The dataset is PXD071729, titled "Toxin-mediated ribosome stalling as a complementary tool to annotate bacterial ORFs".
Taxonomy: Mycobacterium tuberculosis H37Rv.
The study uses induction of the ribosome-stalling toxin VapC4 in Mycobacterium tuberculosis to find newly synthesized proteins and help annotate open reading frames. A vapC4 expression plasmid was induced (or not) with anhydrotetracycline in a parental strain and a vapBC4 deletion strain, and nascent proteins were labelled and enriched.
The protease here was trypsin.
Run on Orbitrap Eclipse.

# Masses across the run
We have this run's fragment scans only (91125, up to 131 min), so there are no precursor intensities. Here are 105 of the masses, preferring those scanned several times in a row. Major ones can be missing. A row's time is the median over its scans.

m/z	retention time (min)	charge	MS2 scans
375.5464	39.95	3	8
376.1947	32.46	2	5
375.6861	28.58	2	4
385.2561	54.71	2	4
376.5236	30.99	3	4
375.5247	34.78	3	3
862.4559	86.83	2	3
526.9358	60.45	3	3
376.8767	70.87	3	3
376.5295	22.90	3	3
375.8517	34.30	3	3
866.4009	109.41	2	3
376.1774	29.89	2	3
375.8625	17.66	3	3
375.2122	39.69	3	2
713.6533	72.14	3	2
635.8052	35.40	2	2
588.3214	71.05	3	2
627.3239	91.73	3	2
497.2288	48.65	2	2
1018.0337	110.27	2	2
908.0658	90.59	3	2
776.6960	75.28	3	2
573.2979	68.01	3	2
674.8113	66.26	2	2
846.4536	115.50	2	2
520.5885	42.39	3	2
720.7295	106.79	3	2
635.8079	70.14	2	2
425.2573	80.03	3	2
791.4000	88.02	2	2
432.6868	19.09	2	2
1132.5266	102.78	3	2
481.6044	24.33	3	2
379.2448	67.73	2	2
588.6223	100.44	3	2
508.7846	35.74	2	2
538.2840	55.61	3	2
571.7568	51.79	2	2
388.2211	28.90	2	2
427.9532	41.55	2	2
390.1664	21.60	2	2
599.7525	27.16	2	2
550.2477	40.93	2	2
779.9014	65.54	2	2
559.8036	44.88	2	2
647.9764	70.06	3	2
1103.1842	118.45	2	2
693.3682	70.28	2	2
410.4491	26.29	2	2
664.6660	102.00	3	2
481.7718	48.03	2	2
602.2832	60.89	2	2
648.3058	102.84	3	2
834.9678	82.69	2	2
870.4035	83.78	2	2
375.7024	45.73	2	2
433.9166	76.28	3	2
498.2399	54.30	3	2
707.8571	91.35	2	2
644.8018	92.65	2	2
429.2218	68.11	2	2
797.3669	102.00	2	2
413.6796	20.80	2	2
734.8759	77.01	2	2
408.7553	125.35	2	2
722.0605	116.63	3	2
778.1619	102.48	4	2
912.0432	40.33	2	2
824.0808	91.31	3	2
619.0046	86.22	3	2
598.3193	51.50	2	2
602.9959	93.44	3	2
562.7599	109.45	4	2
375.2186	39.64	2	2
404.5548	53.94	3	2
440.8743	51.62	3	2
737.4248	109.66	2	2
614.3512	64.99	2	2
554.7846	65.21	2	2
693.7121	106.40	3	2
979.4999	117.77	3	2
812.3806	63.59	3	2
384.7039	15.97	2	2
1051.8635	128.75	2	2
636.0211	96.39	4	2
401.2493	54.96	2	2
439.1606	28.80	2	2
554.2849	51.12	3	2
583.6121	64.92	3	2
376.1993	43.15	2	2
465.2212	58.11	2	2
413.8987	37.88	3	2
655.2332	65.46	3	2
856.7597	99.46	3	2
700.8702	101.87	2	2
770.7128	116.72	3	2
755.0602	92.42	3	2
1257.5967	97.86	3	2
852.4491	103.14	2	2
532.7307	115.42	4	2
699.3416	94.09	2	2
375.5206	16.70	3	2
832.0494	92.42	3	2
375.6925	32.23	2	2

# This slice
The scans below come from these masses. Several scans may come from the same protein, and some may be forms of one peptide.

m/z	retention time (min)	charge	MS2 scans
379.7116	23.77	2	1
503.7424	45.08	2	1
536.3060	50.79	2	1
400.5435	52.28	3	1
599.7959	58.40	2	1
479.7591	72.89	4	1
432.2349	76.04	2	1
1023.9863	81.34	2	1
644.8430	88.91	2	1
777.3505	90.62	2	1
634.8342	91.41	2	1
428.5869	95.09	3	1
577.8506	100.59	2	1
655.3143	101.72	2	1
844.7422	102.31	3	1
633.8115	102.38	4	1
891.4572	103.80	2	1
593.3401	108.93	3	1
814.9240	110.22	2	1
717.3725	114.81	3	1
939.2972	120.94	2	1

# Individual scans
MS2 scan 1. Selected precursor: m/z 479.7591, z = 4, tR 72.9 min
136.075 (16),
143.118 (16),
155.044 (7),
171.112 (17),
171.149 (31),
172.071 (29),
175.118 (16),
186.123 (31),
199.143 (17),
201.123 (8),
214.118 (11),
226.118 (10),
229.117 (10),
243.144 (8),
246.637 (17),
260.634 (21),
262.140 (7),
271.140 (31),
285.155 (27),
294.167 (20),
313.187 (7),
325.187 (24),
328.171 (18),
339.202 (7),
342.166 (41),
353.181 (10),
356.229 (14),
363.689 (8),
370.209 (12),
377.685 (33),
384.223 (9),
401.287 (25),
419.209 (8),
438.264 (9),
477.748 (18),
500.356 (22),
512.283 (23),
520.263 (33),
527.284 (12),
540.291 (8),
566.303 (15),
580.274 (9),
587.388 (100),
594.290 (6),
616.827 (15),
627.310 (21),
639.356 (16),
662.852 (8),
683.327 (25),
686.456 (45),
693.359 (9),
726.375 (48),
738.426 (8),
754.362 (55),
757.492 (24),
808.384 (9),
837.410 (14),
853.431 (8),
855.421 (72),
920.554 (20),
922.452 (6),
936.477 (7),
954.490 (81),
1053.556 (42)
Fragment assignments: 175.12 = y1 | 540.29 = y4 | 566.30 = y10(2+) | 616.83 = y11(2+) | 639.36 = y5 | 738.43 = y6
Top hit: AGGTGLNLTAANHVVHLDR
Probability correct: 90%
From: Probable helicase HelZ (helZ, I6YCF3)
Probably mixed in: RHPEYAVSVLLR, 3+, precursor 480.61. Ions: 294.17 = b2 | 401.29 = y3 | 500.36 = y4 | 520.26 = b4 | 587.39 = y5 | 683.33 = b5 | 686.46 = y6 | 754.36 = b6 | 757.49 = y7 | 853.43 = b7 | 920.55 = y8

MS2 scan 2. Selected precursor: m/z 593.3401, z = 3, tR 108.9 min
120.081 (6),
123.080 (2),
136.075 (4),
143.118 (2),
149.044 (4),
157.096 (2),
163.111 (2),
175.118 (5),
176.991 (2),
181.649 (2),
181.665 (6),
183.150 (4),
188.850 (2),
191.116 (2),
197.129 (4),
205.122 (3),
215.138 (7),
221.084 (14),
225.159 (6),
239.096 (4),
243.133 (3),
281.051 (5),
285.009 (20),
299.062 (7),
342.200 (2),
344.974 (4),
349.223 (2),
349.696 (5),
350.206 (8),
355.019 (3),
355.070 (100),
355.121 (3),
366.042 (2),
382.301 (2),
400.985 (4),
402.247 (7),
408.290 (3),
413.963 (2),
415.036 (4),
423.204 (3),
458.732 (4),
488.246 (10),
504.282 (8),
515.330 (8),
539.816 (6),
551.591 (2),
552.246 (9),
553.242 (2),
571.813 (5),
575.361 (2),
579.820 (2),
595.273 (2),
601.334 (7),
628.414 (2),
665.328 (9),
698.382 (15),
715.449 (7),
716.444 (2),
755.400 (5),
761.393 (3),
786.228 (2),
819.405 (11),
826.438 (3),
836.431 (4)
Fragment assignments: 175.12 = y1 | 215.14 = a2 | 243.13 = b2 | 342.20 = b3 | 349.70 = y6(2+) | 488.25 = y4 | 601.33 = y5 | 698.38 = y6 | 826.44 = y8
Top hit: LEVVGLILDGAPISPER
Probability correct: 90%
From: Conserved protein (Rv1194c, O05296)

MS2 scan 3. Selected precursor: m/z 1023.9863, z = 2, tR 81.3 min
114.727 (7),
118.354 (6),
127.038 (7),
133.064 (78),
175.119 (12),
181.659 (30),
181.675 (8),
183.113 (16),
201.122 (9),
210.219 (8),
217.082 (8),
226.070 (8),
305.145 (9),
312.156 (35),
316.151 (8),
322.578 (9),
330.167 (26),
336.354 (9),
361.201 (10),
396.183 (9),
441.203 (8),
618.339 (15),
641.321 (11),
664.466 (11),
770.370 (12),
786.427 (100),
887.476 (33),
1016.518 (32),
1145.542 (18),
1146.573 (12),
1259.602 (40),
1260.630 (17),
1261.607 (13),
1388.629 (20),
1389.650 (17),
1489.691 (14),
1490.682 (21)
Fragment assignments: 175.12 = y1 | 183.11 = b2-H2O | 201.12 = b2 | 217.08 = int SE | 312.16 = b3-H2O | 316.15 = int SEV | 330.17 = b3 | 361.20 = y2 | 618.34 = y5 | 641.32 = b6-H2O | 786.43 = y7 | 887.48 = y8 | 1016.52 = y9 | 1259.60 = y11 | 1489.69 = y13 | 1490.68 = y13 iso1
Top hit: LSEVETENEETPAGSLWR
Probability correct: 99%
From: Probable helicase HelZ (helZ, I6YCF3)

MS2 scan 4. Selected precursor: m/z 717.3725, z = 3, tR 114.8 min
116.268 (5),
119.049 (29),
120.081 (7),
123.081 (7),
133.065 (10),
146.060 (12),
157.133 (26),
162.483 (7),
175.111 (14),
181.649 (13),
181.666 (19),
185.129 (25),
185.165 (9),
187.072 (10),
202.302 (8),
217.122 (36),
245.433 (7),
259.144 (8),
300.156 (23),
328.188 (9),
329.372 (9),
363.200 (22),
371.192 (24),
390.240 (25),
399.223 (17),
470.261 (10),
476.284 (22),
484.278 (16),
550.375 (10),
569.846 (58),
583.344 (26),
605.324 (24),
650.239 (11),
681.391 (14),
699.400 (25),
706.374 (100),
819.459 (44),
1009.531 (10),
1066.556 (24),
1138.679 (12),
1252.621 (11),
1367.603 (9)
Fragment assignments: 157.13 = a2 | 185.13 = b2 | 187.07 = int AD | 259.14 = y2-NH3 | 300.16 = int LAD | 328.19 = int DLV | 363.20 = y3 | 371.19 = b4 | 399.22 = int ADLV | 476.28 = y4 | 484.28 = b5 | 583.34 = b6 | 605.32 = y5 | 706.37 = y6 | 819.46 = y7 | 1009.53 = y8 | 1066.56 = y9 | 1252.62 = y11
Top hit: ALADLVVTDGEGW(+3.99)LTELSTR
Probability correct: 90%
From: Probable helicase HelZ (helZ, I6YCF3)

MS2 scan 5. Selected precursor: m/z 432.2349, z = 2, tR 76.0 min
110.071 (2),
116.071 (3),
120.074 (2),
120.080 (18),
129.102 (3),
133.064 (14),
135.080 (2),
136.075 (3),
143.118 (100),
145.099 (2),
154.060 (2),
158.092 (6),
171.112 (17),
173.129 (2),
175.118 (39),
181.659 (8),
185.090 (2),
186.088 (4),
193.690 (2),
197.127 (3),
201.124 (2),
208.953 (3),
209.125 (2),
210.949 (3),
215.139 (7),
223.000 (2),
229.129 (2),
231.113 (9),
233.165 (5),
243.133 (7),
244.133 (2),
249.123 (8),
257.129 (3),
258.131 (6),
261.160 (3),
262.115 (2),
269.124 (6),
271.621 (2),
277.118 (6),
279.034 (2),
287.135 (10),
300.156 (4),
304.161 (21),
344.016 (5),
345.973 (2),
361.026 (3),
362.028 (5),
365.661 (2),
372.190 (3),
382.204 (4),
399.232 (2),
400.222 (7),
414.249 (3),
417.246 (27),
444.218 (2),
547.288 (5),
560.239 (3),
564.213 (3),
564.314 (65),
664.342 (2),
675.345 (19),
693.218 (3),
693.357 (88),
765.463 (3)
Fragment assignments: 120.08 = immonium F | 143.12 = a2 | 158.09 = y1-NH3 | 171.11 = b2 | 175.12 = y1 | 215.14 = int LE-CO | 233.17 = int FL-CO | 243.13 = int LE | 249.12 = int EF-CO | 261.16 = int FL | 277.12 = int EF | 287.14 = y2-NH3 | 300.16 = b3 | 304.16 = y2 | 399.23 = y3-H2O | 400.22 = y3-NH3 | 417.25 = y3 | 547.29 = y4-NH3 | 564.31 = y4 | 675.35 = y5-H2O | 693.36 = y5
Top hit: GLEFLER
Probability correct: 99%
From: Probable helicase HelZ (helZ, I6YCF3)

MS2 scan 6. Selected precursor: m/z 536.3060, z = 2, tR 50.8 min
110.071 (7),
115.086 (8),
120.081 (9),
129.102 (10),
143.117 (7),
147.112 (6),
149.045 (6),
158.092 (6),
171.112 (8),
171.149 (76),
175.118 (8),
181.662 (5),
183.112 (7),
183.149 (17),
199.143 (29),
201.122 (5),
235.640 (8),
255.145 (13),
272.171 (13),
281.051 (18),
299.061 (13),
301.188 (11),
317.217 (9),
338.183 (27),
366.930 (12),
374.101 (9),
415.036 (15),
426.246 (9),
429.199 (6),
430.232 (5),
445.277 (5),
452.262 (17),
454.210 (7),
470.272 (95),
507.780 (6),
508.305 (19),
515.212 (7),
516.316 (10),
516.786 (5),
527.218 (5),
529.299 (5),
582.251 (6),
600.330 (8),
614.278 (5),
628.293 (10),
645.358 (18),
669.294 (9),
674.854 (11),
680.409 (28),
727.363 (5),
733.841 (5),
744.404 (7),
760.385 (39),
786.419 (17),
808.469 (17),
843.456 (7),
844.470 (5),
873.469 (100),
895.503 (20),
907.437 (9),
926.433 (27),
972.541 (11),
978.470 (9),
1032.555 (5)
Fragment assignments: 129.10 = y1-H2O | 147.11 = y1 | 171.15 = a2 | 199.14 = b2 | 317.22 = y3 | 429.20 = int LDEA | 445.28 = y4 | 516.32 = y5 | 645.36 = y6 | 760.39 = y7 | 873.47 = y8 | 972.54 = y9
Top hit: VVLDEAQAVK
Probability correct: 99%
From: Probable helicase HelZ (helZ, I6YCF3)
Probably mixed in: SGLSQTHSGAPIPTPR, 3+, precursor 535.95. Ions: 175.12 = y1 | 272.17 = y2 | 470.27 = y4 | 680.41 = y6 | 808.47 = y8 | 895.50 = y9 | 926.43 = b10 | 1032.56 = y10

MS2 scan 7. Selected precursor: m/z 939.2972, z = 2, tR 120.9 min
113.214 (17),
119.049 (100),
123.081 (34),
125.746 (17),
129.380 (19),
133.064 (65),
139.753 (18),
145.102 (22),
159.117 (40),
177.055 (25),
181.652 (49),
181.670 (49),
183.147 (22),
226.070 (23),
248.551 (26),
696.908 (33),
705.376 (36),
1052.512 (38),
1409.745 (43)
Fragment assignments: no ion series assigned
Top hit: not identified

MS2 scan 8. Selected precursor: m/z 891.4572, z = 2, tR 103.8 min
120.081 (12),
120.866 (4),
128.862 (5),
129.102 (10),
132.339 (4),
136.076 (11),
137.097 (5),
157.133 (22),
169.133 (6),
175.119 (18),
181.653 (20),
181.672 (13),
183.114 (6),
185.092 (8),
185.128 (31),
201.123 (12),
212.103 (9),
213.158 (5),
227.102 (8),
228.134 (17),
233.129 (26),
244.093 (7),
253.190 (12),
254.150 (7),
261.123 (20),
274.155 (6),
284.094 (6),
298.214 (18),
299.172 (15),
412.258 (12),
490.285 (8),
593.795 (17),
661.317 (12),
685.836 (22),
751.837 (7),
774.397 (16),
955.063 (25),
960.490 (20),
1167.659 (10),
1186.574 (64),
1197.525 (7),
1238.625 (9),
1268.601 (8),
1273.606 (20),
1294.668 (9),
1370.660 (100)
Fragment assignments: 157.13 = a2 | 175.12 = y1 | 185.09 = int PS | 185.13 = b2 | 212.10 = int NP | 227.10 = int PE | 228.13 = int LN | 298.21 = b3 | 299.17 = int ALN | 412.26 = b4 | 593.80 = y9(2+) | 661.32 = y5 | 685.84 = y11(2+) | 774.40 = y6 | 960.49 = y7 | 1186.57 = y9 | 1273.61 = y10 | 1370.66 = y11
Top hit: IALNPSPEWIEELDR
Probability correct: 99%
From: Conserved protein (Rv1194c, O05296)

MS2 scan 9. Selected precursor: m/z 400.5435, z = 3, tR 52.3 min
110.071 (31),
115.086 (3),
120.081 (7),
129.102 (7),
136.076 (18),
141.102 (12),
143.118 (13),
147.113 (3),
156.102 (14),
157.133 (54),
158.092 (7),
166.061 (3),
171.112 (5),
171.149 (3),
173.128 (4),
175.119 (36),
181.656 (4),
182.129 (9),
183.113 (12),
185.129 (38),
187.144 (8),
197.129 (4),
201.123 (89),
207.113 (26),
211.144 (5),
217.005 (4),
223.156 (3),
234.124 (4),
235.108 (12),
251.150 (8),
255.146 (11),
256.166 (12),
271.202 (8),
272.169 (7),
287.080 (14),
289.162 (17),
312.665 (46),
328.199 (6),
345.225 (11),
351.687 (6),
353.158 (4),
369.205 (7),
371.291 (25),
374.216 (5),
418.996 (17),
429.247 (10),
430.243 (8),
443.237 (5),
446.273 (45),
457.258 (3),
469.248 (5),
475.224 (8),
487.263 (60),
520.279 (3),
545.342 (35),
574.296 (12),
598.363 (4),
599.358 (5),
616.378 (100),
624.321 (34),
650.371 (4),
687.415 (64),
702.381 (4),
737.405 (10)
Fragment assignments: 110.07 = immonium H | 136.08 = immonium Y | 158.09 = y1-NH3 | 175.12 = y1 | 201.12 = a2 | 207.11 = y4-NH3(2+) | 255.15 = y2-NH3 | 272.17 = y2 | 312.67 = y6(2+) | 353.16 = int HGGT | 369.21 = y7(2+) | 430.24 = y4 | 469.25 = y5-H2O | 487.26 = y5 | 624.32 = y6 | 737.41 = y7
Top hit: DIAYLHGGTPR
Probability correct: 99%
From: Probable helicase HelZ (helZ, I6YCF3)
Probably mixed in: LAAVTGLR, 2+, precursor 400.75. Ions: 185.13 = b2 | 256.17 = b3 | 345.23 = y3 | 446.27 = y4 | 545.34 = y5 | 616.38 = y6 | 687.42 = y7

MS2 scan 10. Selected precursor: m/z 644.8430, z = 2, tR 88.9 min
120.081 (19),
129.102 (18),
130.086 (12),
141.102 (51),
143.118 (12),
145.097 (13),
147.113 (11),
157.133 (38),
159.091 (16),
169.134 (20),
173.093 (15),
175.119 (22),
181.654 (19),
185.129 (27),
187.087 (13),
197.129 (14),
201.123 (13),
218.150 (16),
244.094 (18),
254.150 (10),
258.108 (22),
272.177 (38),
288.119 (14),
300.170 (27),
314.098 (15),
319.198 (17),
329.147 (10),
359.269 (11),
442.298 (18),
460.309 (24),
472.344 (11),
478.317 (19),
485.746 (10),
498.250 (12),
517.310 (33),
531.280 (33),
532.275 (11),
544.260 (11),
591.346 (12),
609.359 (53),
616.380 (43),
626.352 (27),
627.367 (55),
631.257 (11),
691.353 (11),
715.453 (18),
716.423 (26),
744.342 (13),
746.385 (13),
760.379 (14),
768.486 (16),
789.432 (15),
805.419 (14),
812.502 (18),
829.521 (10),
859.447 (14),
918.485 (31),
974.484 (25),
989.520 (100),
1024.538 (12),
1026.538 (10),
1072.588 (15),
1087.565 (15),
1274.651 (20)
Fragment assignments: 129.10 = y1-H2O | 130.09 = y1-NH3 | 147.11 = y1 | 159.09 = immonium W | 272.18 = a2 | 300.17 = b2 | 359.27 = y3 | 472.34 = y4 | 789.43 = y7 | 918.49 = y8 | 989.52 = y9
Top hit: LWAEDSDLLVK
Probability correct: 99%
From: Probable helicase HelZ (helZ, I6YCF3)

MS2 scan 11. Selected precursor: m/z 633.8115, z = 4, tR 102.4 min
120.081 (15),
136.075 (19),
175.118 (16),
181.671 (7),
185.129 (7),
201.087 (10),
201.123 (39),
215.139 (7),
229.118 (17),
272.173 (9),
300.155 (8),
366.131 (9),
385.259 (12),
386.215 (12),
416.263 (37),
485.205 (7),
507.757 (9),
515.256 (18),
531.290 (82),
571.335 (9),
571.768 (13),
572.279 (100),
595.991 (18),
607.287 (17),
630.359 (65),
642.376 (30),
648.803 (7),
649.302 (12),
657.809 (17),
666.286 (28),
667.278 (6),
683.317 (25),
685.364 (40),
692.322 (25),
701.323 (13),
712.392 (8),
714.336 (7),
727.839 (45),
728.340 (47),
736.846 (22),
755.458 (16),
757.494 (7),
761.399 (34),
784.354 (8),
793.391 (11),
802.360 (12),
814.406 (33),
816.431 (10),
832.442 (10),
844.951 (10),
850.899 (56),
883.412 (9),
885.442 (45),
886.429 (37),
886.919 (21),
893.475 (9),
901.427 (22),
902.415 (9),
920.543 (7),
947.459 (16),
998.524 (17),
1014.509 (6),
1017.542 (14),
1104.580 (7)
Fragment assignments: 175.12 = y1 | 185.13 = int LA | 201.09 = b2 | 201.12 = int EV-CO | 229.12 = int EV | 300.16 = b3 | 416.26 = y4 | 531.29 = y5 | 571.77 = b11(2+) | 607.29 = b12(2+) | 630.36 = y6 | 648.80 = b13-H2O(2+) | 657.81 = b13(2+) | 666.29 = b7 | 692.32 = b14-H2O(2+) | 701.32 = b14(2+) | 727.84 = b15-H2O(2+) | 728.34 = b15-H2O(2+) iso1 | 736.85 = b15(2+) | 761.40 = y7 | 793.39 = b16(2+) | 832.44 = y8 | 850.90 = b17(2+) | 885.44 = y17(2+) | 886.43 = b18(2+) | 947.46 = y9
Top hit: AEVGGHDPHELATSALDAMVDAAVR
Probability correct: 99%
From: Probable helicase HelZ (helZ, I6YCF3)
Probably mixed in: YSDFIAWPIR, 2+, precursor 634.33. Ions: 366.13 = b3 | 385.26 = y3 | 571.34 = y4 | 642.38 = y5 | 755.46 = y6 | 1104.58 = y9

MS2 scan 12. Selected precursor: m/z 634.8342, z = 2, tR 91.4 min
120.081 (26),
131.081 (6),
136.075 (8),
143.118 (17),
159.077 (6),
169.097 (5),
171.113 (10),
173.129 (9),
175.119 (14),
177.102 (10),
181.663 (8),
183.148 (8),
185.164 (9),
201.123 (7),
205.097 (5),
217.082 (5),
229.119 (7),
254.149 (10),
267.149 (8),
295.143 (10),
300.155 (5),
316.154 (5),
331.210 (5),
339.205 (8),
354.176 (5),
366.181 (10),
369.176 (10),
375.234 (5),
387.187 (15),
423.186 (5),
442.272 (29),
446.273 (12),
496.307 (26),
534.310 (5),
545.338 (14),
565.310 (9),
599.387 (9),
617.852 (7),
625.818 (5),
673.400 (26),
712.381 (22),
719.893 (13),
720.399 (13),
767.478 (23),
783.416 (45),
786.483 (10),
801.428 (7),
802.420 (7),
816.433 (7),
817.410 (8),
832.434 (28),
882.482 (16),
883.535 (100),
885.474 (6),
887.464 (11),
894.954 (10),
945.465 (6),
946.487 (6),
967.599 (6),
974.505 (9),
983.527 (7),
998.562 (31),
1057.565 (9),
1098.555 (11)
Fragment assignments: 120.08 = immonium F | 136.08 = immonium Y | 143.12 = a2 | 171.11 = b2 | 175.12 = y1 | 369.18 = b4-H2O | 387.19 = b4 | 565.31 = y4 | 712.38 = y5 | 783.42 = y6 | 882.48 = y7 | 983.53 = y8 | 1098.56 = y9
Top hit: GLDTVAFNIYR
Probability correct: 99%
From: Conserved protein (Rv1194c, O05296)

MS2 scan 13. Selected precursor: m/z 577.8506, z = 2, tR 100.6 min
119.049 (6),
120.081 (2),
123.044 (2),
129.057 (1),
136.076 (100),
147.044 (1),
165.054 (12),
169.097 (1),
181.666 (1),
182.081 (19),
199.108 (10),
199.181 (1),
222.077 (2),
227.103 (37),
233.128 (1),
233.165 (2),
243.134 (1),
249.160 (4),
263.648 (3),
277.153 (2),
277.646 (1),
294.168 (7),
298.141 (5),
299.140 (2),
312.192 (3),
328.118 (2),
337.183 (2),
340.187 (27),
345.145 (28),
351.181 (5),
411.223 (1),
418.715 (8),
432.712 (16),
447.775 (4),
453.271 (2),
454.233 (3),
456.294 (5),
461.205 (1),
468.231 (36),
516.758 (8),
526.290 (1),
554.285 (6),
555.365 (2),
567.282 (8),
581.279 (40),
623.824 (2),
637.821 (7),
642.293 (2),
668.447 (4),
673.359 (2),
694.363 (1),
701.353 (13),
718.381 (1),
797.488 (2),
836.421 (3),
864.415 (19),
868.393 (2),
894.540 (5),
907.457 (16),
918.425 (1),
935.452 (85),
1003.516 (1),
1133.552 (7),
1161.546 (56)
Fragment assignments: 120.08 = immonium F | 233.17 = a2 | 447.78 = y8(2+) | 456.29 = y4 | 555.37 = y5 | 668.45 = y6 | 797.49 = y7 | 894.54 = y8
Top hit: IFPELVPALR
Probability correct: 90%
From: Probable helicase HelZ (helZ, I6YCF3)

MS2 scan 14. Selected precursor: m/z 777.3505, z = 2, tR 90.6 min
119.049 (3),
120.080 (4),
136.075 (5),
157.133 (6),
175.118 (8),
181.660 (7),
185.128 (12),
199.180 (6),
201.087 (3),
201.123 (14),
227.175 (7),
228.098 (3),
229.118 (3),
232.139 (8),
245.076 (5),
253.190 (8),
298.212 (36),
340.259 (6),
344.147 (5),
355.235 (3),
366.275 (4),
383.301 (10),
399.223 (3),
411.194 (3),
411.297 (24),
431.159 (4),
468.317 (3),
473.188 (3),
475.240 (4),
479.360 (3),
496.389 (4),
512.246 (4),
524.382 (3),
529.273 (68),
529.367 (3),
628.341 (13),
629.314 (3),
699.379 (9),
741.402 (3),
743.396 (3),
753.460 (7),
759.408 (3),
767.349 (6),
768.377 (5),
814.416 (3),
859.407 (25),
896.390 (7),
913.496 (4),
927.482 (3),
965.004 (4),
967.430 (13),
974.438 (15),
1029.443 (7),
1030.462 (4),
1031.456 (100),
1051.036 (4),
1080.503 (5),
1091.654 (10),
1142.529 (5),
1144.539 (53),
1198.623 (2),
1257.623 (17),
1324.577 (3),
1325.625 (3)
Fragment assignments: 136.08 = immonium Y | 175.12 = y1 | 201.12 = a2 | 229.12 = b2 | 344.15 = b3 | 473.19 = b4 | 475.24 = y3 | 767.35 = y5 | 896.39 = y6 | 967.43 = y7 | 1080.50 = y8 | 1324.58 = y10
Top hit: DIDELAEYEWNR selected as M+1
Probability correct: 90%
From: Probable helicase HelZ (helZ, I6YCF3)

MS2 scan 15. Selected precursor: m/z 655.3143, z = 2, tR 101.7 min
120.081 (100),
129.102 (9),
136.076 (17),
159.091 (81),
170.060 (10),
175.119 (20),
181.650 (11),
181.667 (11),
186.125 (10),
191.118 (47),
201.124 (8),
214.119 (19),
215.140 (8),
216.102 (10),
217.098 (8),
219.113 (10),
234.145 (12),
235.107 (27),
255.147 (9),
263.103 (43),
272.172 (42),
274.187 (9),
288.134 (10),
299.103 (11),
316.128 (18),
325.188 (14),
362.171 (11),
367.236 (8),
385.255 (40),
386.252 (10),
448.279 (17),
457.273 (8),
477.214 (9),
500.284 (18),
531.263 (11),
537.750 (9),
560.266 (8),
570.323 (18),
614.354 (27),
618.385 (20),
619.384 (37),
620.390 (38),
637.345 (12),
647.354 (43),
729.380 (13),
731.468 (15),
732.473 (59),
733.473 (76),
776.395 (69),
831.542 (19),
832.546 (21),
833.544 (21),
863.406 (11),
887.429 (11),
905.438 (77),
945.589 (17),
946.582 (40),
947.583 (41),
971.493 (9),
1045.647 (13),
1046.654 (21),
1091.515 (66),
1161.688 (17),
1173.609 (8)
Fragment assignments: 120.08 = immonium F | 159.09 = immonium W | 175.12 = y1 | 191.12 = a2 | 219.11 = b2 | 235.11 = int FD-CO | 255.15 = y2-NH3 | 263.10 = int FD | 272.17 = y2 | 288.13 = int WE-CO | 316.13 = int WE | 385.26 = y3 | 500.28 = y4 | 537.75 = y8-NH3(2+) | 647.35 = y5 | 776.40 = y6 | 887.43 = y7-H2O | 905.44 = y7 | 1091.52 = y8
Top hit: AFWEEFDIPR
Probability correct: 99%
From: Uncharacterized protein Rv0885 (Rv0885, P9WKQ5) (or a close relative)

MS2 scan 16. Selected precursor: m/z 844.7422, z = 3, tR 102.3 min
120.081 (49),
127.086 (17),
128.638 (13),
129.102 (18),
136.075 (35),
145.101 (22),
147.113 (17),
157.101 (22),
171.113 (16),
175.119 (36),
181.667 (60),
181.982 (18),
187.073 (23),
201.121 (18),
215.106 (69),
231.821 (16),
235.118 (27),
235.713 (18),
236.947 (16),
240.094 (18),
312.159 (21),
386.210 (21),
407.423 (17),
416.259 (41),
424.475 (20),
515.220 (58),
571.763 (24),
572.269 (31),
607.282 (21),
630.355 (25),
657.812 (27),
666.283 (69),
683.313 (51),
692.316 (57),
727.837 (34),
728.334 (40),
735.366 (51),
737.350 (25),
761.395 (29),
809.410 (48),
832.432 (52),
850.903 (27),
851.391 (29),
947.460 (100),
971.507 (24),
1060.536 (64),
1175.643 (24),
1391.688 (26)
Same neutral mass as scan 11, at another charge and at about the same time. The peaks in common include that scan's b13(2+), b17(2+), y1, y4, y6, y7, y8 and y9.
Fragment assignments: 171.11 = int AV | 175.12 = y1 | 187.07 = int DA | 235.12 = int PH | 416.26 = y4 | 515.22 = b10(2+) | 571.76 = b11(2+) | 572.27 = b11(2+) iso1 | 607.28 = b12(2+) | 630.36 = y6 | 657.81 = b13(2+) | 666.28 = b7 | 692.32 = b14-H2O(2+) | 727.84 = b15-H2O(2+) | 728.33 = b15-H2O(2+) iso1 | 761.40 = y7 | 832.43 = y8 | 850.90 = b17(2+) | 947.46 = y9 | 1060.54 = y10
Top hit: AEVGGHDPHELATSALDAMVDAAVR
Probability correct: 98%
From: Probable helicase HelZ (helZ, I6YCF3)

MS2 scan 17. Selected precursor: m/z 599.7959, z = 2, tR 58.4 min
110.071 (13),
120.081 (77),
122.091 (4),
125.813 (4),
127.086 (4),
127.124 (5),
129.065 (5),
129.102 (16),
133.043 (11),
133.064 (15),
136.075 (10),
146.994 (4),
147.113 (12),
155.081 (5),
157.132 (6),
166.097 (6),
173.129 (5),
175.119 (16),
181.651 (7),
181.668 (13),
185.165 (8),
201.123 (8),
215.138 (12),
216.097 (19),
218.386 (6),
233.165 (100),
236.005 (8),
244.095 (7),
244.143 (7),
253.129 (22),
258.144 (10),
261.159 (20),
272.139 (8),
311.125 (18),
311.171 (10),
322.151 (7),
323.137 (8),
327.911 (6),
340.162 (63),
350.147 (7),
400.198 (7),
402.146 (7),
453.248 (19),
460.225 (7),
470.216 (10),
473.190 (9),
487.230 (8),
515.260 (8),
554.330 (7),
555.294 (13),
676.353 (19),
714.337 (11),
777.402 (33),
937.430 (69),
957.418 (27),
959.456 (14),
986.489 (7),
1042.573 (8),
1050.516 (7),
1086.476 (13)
Fragment assignments: 120.08 = immonium F | 129.10 = y1-H2O | 133.04 = immonium C(cam) | 147.11 = y1 | 233.17 = a2 | 258.14 = y2-H2O | 261.16 = b2 | 676.35 = y6 | 777.40 = y7 | 937.43 = y8 | 1050.52 = y9
Top hit: FIC(+57.02)TGTLEEK selected as M+1
Probability correct: 99%
From: Probable helicase HelZ (helZ, I6YCF3)

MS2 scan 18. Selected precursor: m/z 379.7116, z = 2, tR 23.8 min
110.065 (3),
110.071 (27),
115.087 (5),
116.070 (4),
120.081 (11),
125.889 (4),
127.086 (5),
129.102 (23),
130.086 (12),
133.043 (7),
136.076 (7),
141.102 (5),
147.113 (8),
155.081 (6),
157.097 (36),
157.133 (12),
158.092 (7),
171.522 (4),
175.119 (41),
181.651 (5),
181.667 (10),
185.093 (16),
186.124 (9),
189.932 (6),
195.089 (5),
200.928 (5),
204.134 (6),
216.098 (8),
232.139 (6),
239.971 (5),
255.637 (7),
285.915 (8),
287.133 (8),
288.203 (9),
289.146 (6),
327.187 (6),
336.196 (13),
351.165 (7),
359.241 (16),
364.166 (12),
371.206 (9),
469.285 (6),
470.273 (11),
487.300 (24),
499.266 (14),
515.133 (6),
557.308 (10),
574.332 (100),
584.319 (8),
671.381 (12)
Fragment assignments: 157.10 = a2 | 158.09 = y1-NH3 | 175.12 = y1 | 185.09 = b2 | 216.10 = int SQ | 287.13 = int SQA | 288.20 = y2 | 327.19 = y6-H2O(2+) | 336.20 = y6(2+) | 359.24 = y3 | 470.27 = y4-NH3 | 487.30 = y4 | 557.31 = y5-NH3 | 574.33 = y5 | 671.38 = y6
Top hit: SPSQALR
Probability correct: 99%
From: Probable helicase HelZ (helZ, I6YCF3)

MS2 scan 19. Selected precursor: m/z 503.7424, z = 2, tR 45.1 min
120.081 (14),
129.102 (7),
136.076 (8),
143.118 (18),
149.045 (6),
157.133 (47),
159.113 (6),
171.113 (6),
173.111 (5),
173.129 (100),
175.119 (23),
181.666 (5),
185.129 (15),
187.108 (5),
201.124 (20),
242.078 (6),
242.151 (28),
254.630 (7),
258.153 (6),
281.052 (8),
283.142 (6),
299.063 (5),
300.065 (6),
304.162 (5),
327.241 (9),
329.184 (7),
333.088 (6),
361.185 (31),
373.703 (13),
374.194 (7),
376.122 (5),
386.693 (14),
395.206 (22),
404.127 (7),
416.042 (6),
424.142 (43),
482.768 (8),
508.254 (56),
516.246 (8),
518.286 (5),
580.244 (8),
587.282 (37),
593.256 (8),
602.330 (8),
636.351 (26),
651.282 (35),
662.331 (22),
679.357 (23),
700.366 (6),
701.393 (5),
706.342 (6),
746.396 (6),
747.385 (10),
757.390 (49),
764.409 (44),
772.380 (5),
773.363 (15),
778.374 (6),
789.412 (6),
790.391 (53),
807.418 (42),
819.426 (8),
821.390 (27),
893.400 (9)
Fragment assignments: 129.10 = y1-H2O | 201.12 = a2 | 518.29 = y4 | 778.37 = y6 | 893.40 = y7
Top hit: IDEMIEEK
Probability correct: 90%
From: Probable helicase HelZ (helZ, I6YCF3)

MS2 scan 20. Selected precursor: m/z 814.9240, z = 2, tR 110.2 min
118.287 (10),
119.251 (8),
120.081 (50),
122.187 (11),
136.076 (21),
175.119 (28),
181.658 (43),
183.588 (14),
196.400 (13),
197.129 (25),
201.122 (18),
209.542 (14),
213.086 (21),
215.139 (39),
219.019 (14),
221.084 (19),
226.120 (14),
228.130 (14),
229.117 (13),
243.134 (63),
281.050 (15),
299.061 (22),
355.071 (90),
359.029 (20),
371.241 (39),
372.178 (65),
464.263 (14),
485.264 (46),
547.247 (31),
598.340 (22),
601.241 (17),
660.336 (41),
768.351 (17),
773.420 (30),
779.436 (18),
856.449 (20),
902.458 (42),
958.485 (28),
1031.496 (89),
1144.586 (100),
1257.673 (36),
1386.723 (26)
Fragment assignments: 175.12 = y1 | 215.14 = a2 | 243.13 = b2 | 372.18 = b3 | 485.26 = b4 | 547.25 = y5 | 598.34 = b5 | 660.34 = y6 | 773.42 = y7 | 902.46 = y8 | 1031.50 = y9 | 1144.59 = y10 | 1257.67 = y11 | 1386.72 = y12
Top hit: LEEILEEILAEGDR
Probability correct: 99%
From: Probable helicase HelZ (helZ, I6YCF3)

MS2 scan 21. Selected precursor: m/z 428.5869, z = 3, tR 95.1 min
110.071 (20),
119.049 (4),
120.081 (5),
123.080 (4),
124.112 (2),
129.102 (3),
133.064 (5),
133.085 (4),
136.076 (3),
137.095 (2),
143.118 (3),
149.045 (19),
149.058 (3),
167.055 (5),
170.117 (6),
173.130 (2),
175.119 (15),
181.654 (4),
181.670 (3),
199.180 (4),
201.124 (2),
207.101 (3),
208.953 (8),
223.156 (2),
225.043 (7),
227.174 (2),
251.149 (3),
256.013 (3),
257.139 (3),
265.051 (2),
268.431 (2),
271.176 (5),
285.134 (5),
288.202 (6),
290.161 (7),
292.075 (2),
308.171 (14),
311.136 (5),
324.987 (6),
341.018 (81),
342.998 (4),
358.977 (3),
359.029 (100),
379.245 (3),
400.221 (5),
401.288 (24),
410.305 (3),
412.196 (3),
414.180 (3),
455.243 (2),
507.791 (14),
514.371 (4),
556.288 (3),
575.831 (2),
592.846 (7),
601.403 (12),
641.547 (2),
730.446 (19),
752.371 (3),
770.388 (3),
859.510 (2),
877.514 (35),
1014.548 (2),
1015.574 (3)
Fragment assignments: 110.07 = immonium H | 120.08 = immonium F | 129.10 = a2 | 175.12 = y1 | 271.18 = y2-NH3 | 288.20 = y2 | 308.17 = int GLH | 401.29 = y3 | 414.18 = int HFE | 455.24 = int GLHF | 507.79 = y8(2+) | 514.37 = y4 | 592.85 = y10(2+) | 601.40 = y5 | 730.45 = y6 | 752.37 = b7-H2O | 770.39 = b7 | 859.51 = y7-H2O | 877.51 = y7
Top hit: VGLHFESILIR
Probability correct: 99%
From: Uncharacterized protein Rv0885 (Rv0885, P9WKQ5) (or a close relative)

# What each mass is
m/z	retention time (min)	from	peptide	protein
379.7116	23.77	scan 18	SPSQALR	helZ
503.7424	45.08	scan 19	IDEMIEEK	helZ
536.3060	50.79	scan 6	VVLDEAQAVK	helZ
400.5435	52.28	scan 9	DIAYLHGGTPR	helZ
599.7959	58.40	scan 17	FIC(+57.02)TGTLEEK selected as M+1	helZ
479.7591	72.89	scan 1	AGGTGLNLTAANHVVHLDR	helZ
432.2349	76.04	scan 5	GLEFLER	helZ
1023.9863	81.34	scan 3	LSEVETENEETPAGSLWR	helZ
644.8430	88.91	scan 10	LWAEDSDLLVK	helZ
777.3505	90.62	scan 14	DIDELAEYEWNR selected as M+1	helZ
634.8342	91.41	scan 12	GLDTVAFNIYR	Conserved protein (O05296)
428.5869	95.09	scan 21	VGLHFESILIR	Rv0885 (or a close relative)
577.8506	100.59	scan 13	IFPELVPALR	helZ
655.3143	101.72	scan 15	AFWEEFDIPR	Rv0885 (or a close relative)
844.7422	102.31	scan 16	AEVGGHDPHELATSALDAMVDAAVR	helZ
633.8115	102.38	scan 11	AEVGGHDPHELATSALDAMVDAAVR	helZ
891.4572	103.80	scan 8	IALNPSPEWIEELDR	Conserved protein (O05296)
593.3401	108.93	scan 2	LEVVGLILDGAPISPER	Conserved protein (O05296)
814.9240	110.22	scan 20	LEEILEEILAEGDR	helZ
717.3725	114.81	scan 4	ALADLVVTDGEGW(+3.99)LTELSTR	helZ
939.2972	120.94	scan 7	unknown	-

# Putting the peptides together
- Scans 1, 3, 4, 5, 6, 9, 10, 11, 13, 14, 16, 17, 18, 19 and 20: 14 peptides of Probable helicase HelZ (helZ, I6YCF3). These scans cover residues 16-33, 181-205, 275-292, 340-349, 465-471, 647-668, 838-851, 879-889, 914-932, 960-977 and 979-998 of its 1013 residues.
- Scans 2, 8 and 12: 3 peptides of Conserved protein (Rv1194c, O05296). These scans cover residues 20-34, 95-105 and 171-187 of its 421 residues.
- Scans 15 and 21: 2 peptides of Uncharacterized protein Rv0885 (Rv0885, P9WKQ5). These scans cover residues 96-106 and 262-271 of its 340 residues. Each could also come from a close relative.